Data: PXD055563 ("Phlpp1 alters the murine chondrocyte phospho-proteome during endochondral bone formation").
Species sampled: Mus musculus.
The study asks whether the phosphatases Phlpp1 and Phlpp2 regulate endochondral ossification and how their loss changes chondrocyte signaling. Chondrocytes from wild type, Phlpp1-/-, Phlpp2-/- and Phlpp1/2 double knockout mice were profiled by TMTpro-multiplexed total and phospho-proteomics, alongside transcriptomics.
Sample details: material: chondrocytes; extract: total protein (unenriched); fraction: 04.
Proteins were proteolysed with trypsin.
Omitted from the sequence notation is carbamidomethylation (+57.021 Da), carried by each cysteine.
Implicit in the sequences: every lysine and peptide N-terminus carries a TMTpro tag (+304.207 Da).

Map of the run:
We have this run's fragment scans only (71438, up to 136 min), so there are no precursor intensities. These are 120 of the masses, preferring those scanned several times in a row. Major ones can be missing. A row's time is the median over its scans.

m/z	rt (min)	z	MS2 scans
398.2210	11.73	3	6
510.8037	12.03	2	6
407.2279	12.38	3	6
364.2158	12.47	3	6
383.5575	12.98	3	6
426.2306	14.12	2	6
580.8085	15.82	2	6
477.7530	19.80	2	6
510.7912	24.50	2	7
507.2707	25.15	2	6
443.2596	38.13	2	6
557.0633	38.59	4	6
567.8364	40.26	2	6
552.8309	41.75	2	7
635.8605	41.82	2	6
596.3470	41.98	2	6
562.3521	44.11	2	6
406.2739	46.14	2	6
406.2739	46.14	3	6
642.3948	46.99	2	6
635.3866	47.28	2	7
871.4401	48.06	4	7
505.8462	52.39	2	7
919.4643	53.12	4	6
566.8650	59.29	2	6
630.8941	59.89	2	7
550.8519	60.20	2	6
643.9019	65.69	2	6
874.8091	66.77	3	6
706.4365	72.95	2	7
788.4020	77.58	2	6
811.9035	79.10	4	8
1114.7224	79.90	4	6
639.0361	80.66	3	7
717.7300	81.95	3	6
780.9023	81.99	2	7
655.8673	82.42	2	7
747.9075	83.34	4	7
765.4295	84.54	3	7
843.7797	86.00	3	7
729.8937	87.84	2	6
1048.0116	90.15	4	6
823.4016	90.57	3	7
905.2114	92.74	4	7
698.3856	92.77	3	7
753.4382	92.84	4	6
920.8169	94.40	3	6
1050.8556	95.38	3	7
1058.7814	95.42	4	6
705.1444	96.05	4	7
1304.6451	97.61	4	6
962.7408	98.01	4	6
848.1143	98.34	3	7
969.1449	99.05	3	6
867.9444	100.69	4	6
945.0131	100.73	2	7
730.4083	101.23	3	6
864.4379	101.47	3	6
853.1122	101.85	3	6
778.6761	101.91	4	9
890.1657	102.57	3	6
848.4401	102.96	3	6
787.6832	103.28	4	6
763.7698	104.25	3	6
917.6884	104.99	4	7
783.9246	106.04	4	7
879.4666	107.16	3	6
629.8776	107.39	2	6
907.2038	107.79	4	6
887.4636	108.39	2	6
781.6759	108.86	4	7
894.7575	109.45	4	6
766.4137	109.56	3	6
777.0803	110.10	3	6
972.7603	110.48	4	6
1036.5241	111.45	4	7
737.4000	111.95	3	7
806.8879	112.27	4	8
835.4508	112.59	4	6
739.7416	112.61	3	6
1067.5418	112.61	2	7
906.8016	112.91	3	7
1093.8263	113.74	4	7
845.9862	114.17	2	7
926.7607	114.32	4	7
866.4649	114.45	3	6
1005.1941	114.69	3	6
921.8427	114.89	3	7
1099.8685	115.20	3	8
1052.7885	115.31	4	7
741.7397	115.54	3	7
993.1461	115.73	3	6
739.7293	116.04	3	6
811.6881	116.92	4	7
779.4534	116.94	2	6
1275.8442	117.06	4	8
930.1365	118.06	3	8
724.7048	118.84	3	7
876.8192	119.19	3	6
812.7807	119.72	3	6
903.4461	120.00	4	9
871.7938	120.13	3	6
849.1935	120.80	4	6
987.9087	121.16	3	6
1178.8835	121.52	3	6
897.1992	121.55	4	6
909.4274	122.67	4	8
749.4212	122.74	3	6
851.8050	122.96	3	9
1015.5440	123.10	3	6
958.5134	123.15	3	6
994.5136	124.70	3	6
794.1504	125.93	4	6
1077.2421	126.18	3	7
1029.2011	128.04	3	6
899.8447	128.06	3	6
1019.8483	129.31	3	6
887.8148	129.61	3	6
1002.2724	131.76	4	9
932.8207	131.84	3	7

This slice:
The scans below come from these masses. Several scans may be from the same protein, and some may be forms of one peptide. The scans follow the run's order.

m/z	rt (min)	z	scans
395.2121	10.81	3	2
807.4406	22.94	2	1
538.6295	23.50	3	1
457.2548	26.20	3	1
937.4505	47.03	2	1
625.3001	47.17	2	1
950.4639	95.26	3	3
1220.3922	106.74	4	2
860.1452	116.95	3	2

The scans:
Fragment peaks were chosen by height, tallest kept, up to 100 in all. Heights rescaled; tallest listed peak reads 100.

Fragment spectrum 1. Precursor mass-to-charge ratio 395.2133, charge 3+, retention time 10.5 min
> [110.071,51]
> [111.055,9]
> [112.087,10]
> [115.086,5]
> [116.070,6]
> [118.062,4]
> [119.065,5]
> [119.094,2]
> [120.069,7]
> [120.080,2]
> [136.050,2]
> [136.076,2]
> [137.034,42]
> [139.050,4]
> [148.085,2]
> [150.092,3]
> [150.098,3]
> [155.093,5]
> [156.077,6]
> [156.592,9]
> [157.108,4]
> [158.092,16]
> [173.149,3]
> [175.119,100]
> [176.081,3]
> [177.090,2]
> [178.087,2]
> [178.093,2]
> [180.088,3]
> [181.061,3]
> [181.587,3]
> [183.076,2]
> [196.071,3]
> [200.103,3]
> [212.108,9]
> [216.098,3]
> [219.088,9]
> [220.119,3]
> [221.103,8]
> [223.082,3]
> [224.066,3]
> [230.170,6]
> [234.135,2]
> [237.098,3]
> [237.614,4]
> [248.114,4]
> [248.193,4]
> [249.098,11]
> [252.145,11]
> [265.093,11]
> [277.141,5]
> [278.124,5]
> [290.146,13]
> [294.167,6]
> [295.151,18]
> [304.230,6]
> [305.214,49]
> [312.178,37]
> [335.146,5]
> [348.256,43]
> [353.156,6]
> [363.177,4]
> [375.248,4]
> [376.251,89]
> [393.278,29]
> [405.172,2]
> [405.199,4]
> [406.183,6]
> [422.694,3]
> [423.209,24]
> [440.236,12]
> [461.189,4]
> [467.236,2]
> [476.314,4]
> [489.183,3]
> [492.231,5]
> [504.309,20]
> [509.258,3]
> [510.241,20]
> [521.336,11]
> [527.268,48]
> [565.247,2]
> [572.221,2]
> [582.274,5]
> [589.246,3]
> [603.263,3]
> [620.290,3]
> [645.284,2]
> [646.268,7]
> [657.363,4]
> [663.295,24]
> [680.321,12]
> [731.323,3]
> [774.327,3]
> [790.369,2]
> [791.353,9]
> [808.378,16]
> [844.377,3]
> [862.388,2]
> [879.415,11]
Candidate: AQH(+15.99)SQHR
Est. probability: 0.90
From: Glutamate dehydrogenase 1, mitochondrial (Glud1, P26443)
Fragment annotation:
y1 175.119
y2 312.178
y2++ 156.592
y3 440.236
y4 527.268
y5 680.321
y6 808.378
b1 376.251
b2 504.309
b3 657.363
y1-H2O 157.108
y1-NH3 158.092
y2-H2O 294.167
y2-NH3 295.151
y3-NH3 423.209
y3-NH3++ 212.108
y4-H2O 509.258
y4-NH3 510.241
y5-NH3 663.295
y6-H2O 790.369
y6-NH3 791.353
a1 348.256
a2 476.314
SQ internal 216.098
SQH-H2O internal 335.146
SQH internal 353.156
H immonium 110.071
R-NH3 immonium 112.087
intact tag 305.214

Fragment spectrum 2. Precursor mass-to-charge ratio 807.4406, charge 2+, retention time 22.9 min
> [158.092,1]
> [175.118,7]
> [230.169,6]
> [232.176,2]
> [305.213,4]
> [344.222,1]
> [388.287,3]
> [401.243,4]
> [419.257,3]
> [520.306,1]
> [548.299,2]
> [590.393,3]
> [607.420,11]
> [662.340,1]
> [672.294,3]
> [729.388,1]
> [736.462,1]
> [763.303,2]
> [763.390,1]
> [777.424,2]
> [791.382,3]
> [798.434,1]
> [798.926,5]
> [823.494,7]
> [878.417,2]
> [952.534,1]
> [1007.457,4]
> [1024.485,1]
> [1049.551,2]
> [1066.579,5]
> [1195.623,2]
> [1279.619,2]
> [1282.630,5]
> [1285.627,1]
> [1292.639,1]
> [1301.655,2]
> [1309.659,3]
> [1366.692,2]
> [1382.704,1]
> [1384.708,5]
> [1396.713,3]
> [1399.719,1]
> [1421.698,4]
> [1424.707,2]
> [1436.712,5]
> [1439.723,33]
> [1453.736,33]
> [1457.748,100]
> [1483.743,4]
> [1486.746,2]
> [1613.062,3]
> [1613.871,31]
Candidate: NENESEKR
Est. probability: 0.99
From: Eukaryotic translation initiation factor 1A, X-chromosomal (Eif1ax, Q8BMJ3) (or a close relative)
Fragment annotation:
y1 175.118
y2 607.420
y3 736.462
y4 823.494
y5 952.534
y6 1066.579
y7 1195.623
b1 419.257
b2 548.299
b3 662.340
b4 791.382
b5 878.417
b6 1007.457
y1-NH3 158.092
y2-NH3 590.393
y6-NH3 1049.551
a2 520.306
a4 763.390
precursor-H2O++ 798.434
precursor-NH3++ 798.926
precursor 1613.871
intact tag 305.213

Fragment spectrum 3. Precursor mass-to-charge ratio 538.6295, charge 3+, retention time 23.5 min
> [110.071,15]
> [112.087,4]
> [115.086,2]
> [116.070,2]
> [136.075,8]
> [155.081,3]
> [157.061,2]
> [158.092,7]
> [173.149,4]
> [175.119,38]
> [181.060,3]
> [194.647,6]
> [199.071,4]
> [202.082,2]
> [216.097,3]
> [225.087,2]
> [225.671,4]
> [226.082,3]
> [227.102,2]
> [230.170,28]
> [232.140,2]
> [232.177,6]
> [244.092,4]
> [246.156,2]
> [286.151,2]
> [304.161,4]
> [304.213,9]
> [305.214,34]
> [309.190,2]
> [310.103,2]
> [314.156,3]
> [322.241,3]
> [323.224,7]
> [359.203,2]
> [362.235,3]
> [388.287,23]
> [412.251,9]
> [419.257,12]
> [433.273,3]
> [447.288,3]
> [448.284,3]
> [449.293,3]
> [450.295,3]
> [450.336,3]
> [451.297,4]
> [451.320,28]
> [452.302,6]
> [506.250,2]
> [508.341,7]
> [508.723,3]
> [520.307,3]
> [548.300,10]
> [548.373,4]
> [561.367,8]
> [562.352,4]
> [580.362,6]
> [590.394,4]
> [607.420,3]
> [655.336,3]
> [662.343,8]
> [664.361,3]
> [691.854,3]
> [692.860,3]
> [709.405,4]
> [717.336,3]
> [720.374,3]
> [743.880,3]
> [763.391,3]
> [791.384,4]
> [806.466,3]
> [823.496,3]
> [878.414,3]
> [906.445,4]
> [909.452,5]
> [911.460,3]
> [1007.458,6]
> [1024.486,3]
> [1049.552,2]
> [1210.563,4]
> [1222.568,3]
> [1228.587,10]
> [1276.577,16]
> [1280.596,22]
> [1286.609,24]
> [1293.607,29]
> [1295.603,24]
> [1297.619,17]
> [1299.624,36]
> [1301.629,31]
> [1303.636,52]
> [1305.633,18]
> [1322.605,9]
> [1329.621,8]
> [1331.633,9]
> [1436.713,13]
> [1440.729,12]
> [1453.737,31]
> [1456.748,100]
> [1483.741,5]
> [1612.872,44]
Same neutral mass as scan 2, at another charge. Shared peaks include that scan's b2, b3, b4, b5, b6, y1, y2 and y4.
Candidate: NENESEKR
Est. probability: 0.90
From: Eukaryotic translation initiation factor 1A, X-chromosomal (Eif1ax, Q8BMJ3) (or a close relative)
Fragment annotation:
y1 175.119
y2 607.420
y2++ 304.213
y4 823.496
y4++ 412.251
b1 419.257
b2 548.300
b3 662.343
b4 791.384
b5 878.414
b6 1007.458
y1-NH3 158.092
y2-NH3 590.394
y4-NH3 806.466
y6-NH3 1049.552
a2 520.307
a4 763.391
R-NH3 immonium 112.087
intact tag 305.214

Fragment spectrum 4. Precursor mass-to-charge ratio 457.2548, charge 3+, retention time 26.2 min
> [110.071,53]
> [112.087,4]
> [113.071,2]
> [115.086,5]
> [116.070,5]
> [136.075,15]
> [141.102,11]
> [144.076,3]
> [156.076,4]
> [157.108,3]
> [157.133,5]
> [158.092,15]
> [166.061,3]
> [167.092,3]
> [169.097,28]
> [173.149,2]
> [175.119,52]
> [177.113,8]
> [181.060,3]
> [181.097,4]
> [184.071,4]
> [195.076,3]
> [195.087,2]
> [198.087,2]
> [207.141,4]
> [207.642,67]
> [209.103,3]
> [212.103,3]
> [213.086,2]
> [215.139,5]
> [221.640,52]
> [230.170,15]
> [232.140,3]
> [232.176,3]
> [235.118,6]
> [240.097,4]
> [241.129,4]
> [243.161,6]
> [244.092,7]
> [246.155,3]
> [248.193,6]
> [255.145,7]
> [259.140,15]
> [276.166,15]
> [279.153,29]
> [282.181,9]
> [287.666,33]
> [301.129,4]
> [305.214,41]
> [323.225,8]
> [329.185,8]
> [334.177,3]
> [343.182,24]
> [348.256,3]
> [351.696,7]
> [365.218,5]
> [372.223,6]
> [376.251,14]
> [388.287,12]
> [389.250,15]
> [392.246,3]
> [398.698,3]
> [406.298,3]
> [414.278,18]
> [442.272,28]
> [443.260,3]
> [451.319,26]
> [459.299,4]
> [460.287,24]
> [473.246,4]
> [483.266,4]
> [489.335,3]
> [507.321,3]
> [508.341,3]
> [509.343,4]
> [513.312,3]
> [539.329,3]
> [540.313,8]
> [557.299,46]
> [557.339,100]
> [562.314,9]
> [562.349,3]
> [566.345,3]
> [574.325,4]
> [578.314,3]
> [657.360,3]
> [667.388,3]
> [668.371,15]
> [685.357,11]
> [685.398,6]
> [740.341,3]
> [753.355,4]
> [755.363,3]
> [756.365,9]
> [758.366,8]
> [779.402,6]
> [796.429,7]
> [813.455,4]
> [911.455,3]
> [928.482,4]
Candidate: HDQQPAITR
Est. probability: 0.99
From: Tyrosine-protein phosphatase non-receptor type substrate 1 (Sirpa, P97797)
Fragment annotation:
y1 175.119
y2 276.166
y3 389.250
y4 460.287
y5 557.339
y6 685.398
y7 813.455
y8 928.482
b1 442.272
b1++ 221.640
b2 557.299
b2++ 279.153
b3 685.357
b3++ 343.182
y1-H2O 157.108
y1-NH3 158.092
y2-NH3 259.140
y3-NH3 372.223
y4-NH3 443.260
y5-H2O 539.329
y5-NH3 540.313
y6-H2O 667.388
y6-NH3 668.371
y7-NH3 796.429
y8-NH3 911.455
b3-H2O++ 334.177
b4-NH3++ 398.698
a1 414.278
a3 657.360
PA-CO internal 141.102
PA internal 169.097
IT internal 215.139
DQ internal 244.092
PAI internal 282.181
H immonium 110.071
R-NH3 immonium 112.087
intact tag 305.214

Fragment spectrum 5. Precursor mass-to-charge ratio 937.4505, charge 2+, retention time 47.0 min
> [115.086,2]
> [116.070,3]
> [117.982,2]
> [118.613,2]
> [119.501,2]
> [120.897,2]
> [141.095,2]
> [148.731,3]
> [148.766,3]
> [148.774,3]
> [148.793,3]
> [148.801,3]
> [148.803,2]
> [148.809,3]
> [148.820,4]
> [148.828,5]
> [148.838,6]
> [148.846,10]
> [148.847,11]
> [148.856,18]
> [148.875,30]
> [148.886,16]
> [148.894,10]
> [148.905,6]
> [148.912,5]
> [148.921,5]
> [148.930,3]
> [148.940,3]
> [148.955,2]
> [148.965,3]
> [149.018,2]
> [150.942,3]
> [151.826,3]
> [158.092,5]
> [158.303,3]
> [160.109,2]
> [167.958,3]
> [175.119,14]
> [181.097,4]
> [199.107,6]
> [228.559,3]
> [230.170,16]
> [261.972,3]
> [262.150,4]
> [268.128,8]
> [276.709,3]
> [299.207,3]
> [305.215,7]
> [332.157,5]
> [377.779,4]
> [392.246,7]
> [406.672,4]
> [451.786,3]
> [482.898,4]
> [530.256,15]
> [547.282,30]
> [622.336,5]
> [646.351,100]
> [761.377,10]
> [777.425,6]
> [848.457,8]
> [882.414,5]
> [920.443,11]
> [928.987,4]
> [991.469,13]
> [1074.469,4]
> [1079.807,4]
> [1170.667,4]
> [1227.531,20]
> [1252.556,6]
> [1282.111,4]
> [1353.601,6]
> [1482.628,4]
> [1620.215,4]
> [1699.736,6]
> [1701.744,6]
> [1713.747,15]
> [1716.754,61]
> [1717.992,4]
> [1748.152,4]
Candidate: SETMETEDVPTSSR selected as M+1
Est. probability: 0.99
From: Transferrin receptor protein 1 (Tfrc, Q62351)
Fragment annotation:
y1 175.119
y2 262.150
y5 547.282
y6 646.351
y7 761.377
y9 991.469
b1 392.246
b3 622.336
b5 882.414
b8 1227.531
y1-NH3 158.092
y3-NH3 332.157
y5-NH3 530.256
intact tag 305.215

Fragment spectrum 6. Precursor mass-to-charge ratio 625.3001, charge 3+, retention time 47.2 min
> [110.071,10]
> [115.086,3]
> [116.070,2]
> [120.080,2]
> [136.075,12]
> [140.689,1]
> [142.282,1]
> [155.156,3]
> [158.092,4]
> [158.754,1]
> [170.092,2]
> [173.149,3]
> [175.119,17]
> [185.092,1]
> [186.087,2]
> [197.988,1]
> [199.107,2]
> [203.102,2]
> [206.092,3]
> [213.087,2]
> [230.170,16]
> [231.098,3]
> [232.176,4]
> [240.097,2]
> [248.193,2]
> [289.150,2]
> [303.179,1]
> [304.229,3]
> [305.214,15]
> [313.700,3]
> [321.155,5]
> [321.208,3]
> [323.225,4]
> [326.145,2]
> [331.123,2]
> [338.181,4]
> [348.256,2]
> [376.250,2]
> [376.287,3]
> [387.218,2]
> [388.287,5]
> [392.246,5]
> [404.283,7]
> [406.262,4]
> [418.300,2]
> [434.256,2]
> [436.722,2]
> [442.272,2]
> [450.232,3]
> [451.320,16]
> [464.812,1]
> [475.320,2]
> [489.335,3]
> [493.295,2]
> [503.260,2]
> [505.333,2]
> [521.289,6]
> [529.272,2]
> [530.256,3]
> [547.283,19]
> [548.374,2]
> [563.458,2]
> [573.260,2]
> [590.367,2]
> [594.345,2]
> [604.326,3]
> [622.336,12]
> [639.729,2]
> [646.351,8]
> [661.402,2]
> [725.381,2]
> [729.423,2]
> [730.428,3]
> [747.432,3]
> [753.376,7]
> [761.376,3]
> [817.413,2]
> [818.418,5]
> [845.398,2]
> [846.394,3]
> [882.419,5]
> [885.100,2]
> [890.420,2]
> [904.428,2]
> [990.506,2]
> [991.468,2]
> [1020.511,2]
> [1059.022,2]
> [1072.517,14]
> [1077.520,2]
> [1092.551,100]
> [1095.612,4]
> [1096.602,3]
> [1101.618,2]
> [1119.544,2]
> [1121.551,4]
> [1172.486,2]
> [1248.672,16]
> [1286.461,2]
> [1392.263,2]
Candidate: SETMETEDVPTSSR selected as M+1
Est. probability: 0.99
From: Transferrin receptor protein 1 (Tfrc, Q62351)
Fragment annotation:
y1 175.119
y4 450.232
y5 547.283
y6 646.351
y7 761.376
y8 890.420
y9 991.468
b1 392.246
b2 521.289
b3 622.336
b4 753.376
b5 882.419
y1-NH3 158.092
y5-H2O 529.272
y5-NH3 530.256
b3-H2O 604.326
a2 493.295
a3 594.345
a4 725.381
intact tag 305.214

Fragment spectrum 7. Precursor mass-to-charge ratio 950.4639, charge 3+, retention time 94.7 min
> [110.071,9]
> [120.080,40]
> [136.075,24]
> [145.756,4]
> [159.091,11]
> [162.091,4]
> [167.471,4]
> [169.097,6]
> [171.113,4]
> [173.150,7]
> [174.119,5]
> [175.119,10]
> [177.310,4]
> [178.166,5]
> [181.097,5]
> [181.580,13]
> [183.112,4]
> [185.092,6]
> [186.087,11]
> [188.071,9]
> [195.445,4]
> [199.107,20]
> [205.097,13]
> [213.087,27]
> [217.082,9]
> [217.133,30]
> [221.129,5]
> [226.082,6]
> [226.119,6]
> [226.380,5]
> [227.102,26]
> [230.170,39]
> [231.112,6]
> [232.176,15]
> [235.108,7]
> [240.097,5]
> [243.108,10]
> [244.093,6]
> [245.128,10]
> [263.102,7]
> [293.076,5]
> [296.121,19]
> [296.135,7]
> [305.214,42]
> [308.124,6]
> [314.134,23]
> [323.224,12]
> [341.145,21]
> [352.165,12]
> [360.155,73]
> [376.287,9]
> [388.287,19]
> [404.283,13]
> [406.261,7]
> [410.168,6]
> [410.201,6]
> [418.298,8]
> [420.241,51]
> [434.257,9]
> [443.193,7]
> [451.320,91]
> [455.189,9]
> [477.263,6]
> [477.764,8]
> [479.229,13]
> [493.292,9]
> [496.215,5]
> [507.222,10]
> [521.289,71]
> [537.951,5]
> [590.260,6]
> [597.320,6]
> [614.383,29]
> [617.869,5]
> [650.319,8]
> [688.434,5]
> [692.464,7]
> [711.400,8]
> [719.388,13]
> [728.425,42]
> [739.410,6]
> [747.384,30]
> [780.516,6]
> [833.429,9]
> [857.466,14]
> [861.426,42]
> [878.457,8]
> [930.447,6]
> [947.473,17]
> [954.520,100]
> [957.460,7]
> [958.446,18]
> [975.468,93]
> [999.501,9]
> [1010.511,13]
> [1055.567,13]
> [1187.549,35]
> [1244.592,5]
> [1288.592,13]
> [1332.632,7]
Candidate: DTPENNPDTPFDFTPENYK
Est. probability: 0.99
From: NADH dehydrogenase [ubiquinone] flavoprotein 2, mitochondrial (Ndufv2, Q9D6J6)
Fragment annotation:
y1 451.320
y2 614.383
y3 728.425
y4 857.466
y5 954.520
y5++ 477.764
y6 1055.567
b1 420.241
b2 521.289
b4 747.384
b5 861.426
b6 975.468
b8 1187.549
b9 1288.592
y3-NH3 711.400
b6-H2O 957.460
b6-NH3 958.446
a2 493.292
a4 719.388
a5 833.429
a6 947.473
TP-CO internal 171.113
TP-H2O internal 181.097
PD-CO internal 185.092
TP internal 199.107
PD internal 213.087
DT internal 217.082
PF-CO internal 217.133
EN-H2O internal 226.082
PE internal 227.102
FD-CO internal 235.108
EN internal 244.093
PF internal 245.128
FD internal 263.102
PDT-H2O internal 296.121
PDT internal 314.134
PEN internal 341.145
PFD internal 360.155
FDF internal 410.168
PENN internal 455.189
PFDF internal 507.222
F immonium 120.080
Y immonium 136.075
intact tag 305.214

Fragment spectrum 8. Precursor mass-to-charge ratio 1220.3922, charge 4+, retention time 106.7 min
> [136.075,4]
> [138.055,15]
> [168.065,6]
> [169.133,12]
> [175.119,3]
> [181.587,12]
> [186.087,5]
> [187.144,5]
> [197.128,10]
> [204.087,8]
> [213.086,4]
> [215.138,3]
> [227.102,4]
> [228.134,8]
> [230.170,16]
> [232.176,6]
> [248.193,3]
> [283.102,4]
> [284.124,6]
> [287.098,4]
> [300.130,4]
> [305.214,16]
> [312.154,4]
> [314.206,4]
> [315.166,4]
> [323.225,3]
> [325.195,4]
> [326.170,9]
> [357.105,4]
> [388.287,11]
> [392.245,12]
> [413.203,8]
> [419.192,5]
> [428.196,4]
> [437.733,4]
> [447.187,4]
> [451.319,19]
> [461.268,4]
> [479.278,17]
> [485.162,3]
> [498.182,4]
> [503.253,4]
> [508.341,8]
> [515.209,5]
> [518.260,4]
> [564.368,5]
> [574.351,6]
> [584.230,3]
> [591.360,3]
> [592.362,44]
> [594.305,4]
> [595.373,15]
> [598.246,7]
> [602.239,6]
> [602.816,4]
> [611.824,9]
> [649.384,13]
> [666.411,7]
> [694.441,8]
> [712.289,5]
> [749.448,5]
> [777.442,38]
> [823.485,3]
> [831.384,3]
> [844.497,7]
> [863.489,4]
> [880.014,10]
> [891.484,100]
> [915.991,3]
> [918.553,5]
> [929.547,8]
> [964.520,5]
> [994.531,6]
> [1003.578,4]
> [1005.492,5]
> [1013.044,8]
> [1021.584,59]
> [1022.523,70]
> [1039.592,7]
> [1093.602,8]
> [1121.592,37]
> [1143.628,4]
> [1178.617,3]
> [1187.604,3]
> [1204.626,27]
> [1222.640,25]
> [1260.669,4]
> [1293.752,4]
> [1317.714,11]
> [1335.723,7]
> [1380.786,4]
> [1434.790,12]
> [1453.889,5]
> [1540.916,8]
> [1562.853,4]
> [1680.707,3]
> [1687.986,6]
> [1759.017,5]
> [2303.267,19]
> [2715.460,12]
Candidate: SSIGQNMVTIVQSNGNLDPVESPEGYVAFSKPTEVSGK
Est. probability: 0.99
From: Transferrin receptor protein 1 (Tfrc, Q62351)
Fragment annotation:
y1 451.319
y2 508.341
y3 595.373
y4 694.441
y5 823.485
y7 1021.584
y8 1453.889
y9 1540.916
y10 1687.986
y10++ 844.497
y11 1759.017
y11++ 880.014
y12++ 929.547
y14++ 1039.592
y18++ 1260.669
b1 392.245
b2 479.278
b3 592.362
b4 649.384
b5 777.442
b6 891.484
b7 1022.523
b8 1121.592
b9 1222.640
b10 1335.723
b11 1434.790
b12 1562.853
y7-H2O 1003.578
y16-H2O++ 1143.628
b2-H2O 461.268
b3-H2O 574.351
b7-NH3 1005.492
b9-H2O 1204.626
b10-H2O 1317.714
a3 564.368
a5 749.448
a6 863.489
a7 994.531
a8 1093.602
PV-CO internal 169.133
GQ internal 186.087
TI-CO internal 187.144
PV internal 197.128
DP internal 213.086
TI internal 215.138
PE internal 227.102
VQ internal 228.134
PEG internal 284.124
GQN internal 300.130
DPV internal 312.154
VTI internal 314.206
VQS internal 315.166
LDP internal 326.170
PVES internal 413.203
PEGY internal 447.187
Y immonium 136.075
intact tag 305.214

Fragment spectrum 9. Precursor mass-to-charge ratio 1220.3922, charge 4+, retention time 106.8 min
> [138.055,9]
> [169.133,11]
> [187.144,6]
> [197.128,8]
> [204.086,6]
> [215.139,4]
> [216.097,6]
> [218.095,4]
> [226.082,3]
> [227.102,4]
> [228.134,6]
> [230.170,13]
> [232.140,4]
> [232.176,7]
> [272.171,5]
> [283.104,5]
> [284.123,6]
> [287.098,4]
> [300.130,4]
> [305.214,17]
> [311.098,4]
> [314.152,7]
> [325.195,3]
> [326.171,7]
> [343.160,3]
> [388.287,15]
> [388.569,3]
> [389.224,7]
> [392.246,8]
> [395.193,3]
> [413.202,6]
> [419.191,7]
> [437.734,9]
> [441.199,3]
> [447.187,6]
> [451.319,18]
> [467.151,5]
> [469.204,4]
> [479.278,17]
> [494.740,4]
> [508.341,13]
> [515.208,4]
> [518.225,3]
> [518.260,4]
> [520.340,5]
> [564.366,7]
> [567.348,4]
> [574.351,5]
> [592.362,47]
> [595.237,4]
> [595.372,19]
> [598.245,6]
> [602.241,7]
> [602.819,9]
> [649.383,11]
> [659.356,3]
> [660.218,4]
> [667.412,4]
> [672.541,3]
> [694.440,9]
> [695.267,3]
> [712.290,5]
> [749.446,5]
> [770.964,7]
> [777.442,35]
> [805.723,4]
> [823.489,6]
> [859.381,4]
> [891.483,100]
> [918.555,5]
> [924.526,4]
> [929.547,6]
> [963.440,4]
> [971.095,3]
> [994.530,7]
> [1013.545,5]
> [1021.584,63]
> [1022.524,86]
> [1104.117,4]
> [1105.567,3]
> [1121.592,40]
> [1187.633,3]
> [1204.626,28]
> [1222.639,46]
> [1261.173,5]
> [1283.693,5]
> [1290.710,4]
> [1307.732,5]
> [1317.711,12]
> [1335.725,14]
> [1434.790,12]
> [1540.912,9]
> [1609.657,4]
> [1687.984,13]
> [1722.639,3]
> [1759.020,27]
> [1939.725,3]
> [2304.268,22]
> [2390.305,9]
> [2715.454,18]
The same precursor as scan 8 and at about the same time. The peaks in common include scan 8's y3, y4, y5, y7, y9, y10, y11 and y12++.
Candidate: SSIGQNMVTIVQSNGNLDPVESPEGYVAFSKPTEVSGK
Est. probability: 0.99
From: Transferrin receptor protein 1 (Tfrc, Q62351)
Fragment annotation:
y1 451.319
y2 508.341
y3 595.372
y4 694.440
y5 823.489
y6 924.526
y7 1021.584
y9 1540.912
y9++ 770.964
y10 1687.984
y11 1759.020
y12++ 929.547
y15++ 1104.117
y16 2304.268
b1 392.246
b2 479.278
b3 592.362
b4 649.383
b5 777.442
b6 891.483
b7 1022.524
b8 1121.592
b9 1222.639
b10 1335.725
b11 1434.790
y17-NH3++ 1187.633
b3-H2O 574.351
b9-H2O 1204.626
b10-H2O 1317.711
a3 564.366
a5 749.446
a7 994.530
a10 1307.732
PV-CO internal 169.133
TI-CO internal 187.144
PV internal 197.128
TI internal 215.139
QS internal 216.097
PE internal 227.102
VQ internal 228.134
PEG internal 284.123
GQN internal 300.130
LDP internal 326.171
NLD internal 343.160
PVES internal 413.202
DPVE internal 441.199
PEGY internal 447.187
SK internal 520.340
FSK internal 667.412
intact tag 305.214

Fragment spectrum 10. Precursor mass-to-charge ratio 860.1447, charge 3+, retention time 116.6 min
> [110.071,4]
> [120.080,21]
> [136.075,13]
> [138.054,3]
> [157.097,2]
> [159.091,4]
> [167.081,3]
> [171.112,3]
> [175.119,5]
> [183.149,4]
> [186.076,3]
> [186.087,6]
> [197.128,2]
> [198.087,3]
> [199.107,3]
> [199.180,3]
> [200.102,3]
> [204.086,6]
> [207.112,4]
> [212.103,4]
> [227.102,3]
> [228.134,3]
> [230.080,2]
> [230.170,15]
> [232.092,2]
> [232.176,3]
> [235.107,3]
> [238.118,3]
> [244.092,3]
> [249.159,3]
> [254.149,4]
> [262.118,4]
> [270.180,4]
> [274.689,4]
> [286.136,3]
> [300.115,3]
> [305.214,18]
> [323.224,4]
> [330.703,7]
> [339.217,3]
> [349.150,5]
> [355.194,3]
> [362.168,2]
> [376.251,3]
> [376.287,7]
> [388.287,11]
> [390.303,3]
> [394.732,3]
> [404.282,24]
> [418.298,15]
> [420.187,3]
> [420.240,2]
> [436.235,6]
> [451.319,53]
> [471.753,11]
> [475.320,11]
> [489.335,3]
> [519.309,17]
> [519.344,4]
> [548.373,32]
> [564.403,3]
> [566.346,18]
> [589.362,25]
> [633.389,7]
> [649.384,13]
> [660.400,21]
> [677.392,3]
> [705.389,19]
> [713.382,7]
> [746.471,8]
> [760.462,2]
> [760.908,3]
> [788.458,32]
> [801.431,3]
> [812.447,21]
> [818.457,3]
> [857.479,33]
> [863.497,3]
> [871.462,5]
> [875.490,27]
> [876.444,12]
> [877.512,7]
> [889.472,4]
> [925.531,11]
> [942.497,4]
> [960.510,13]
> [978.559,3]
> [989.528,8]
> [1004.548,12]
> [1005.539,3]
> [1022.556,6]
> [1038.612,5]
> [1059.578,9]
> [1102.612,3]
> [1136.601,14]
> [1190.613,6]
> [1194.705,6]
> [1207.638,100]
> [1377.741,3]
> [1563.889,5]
Candidate: VANAQSFNAIGVLIYM(+15.99)DK
Est. probability: 0.99
From: Transferrin receptor protein 1 (Tfrc, Q62351)
Fragment annotation:
y1 451.319
y2 566.346
y3 713.382
y4 876.444
y5 989.528
y6 1102.612
b1 404.282
b2 475.320
b3 589.362
b4 660.400
b5 788.458
b6 875.490
b7 1022.556
b8 1136.601
b9 1207.638
b11 1377.741
y3-CH4SO 649.384
y4-CH4SO 812.447
y5-CH4SO 925.531
y6-CH4SO 1038.612
y8-CH4SO 1194.705
y9-H2O++ 677.392
b6-H2O 857.479
b7-H2O 1004.548
b7-NH3 1005.539
b9-NH3 1190.613
a1 376.287
a5 760.462
GV internal 157.097
IG internal 171.112
AN internal 186.087
AQ internal 200.102
SF-CO internal 207.112
SF internal 235.107
FN internal 262.118
IGV internal 270.180
SFN internal 349.150
SFNA internal 420.187
F immonium 120.080
Y immonium 136.075
intact tag 305.214

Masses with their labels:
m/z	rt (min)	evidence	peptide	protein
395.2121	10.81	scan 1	AQH(+15.99)SQHR	Glud1
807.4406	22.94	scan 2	NENESEKR	Eif1ax (or a close relative)
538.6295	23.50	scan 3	NENESEKR	Eif1ax (or a close relative)
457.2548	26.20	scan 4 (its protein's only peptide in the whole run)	HDQQPAITR	Sirpa (rests on one peptide)
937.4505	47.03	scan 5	SETMETEDVPTSSR selected as M+1	Tfrc
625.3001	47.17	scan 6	SETMETEDVPTSSR selected as M+1	Tfrc
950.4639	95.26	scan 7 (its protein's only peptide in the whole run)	DTPENNPDTPFDFTPENYK	Ndufv2 (rests on one peptide)
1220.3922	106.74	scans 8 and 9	SSIGQNMVTIVQSNGNLDPVESPEGYVAFSKPTEVSGK	Tfrc
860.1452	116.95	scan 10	VANAQSFNAIGVLIYM(+15.99)DK	Tfrc

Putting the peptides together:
- Scans 5, 6, 8, 9 and 10: 3 peptides of Transferrin receptor protein 1 (Tfrc, Q62351). These scans cover residues 110-123, 196-233 and 270-287 of its 763 residues.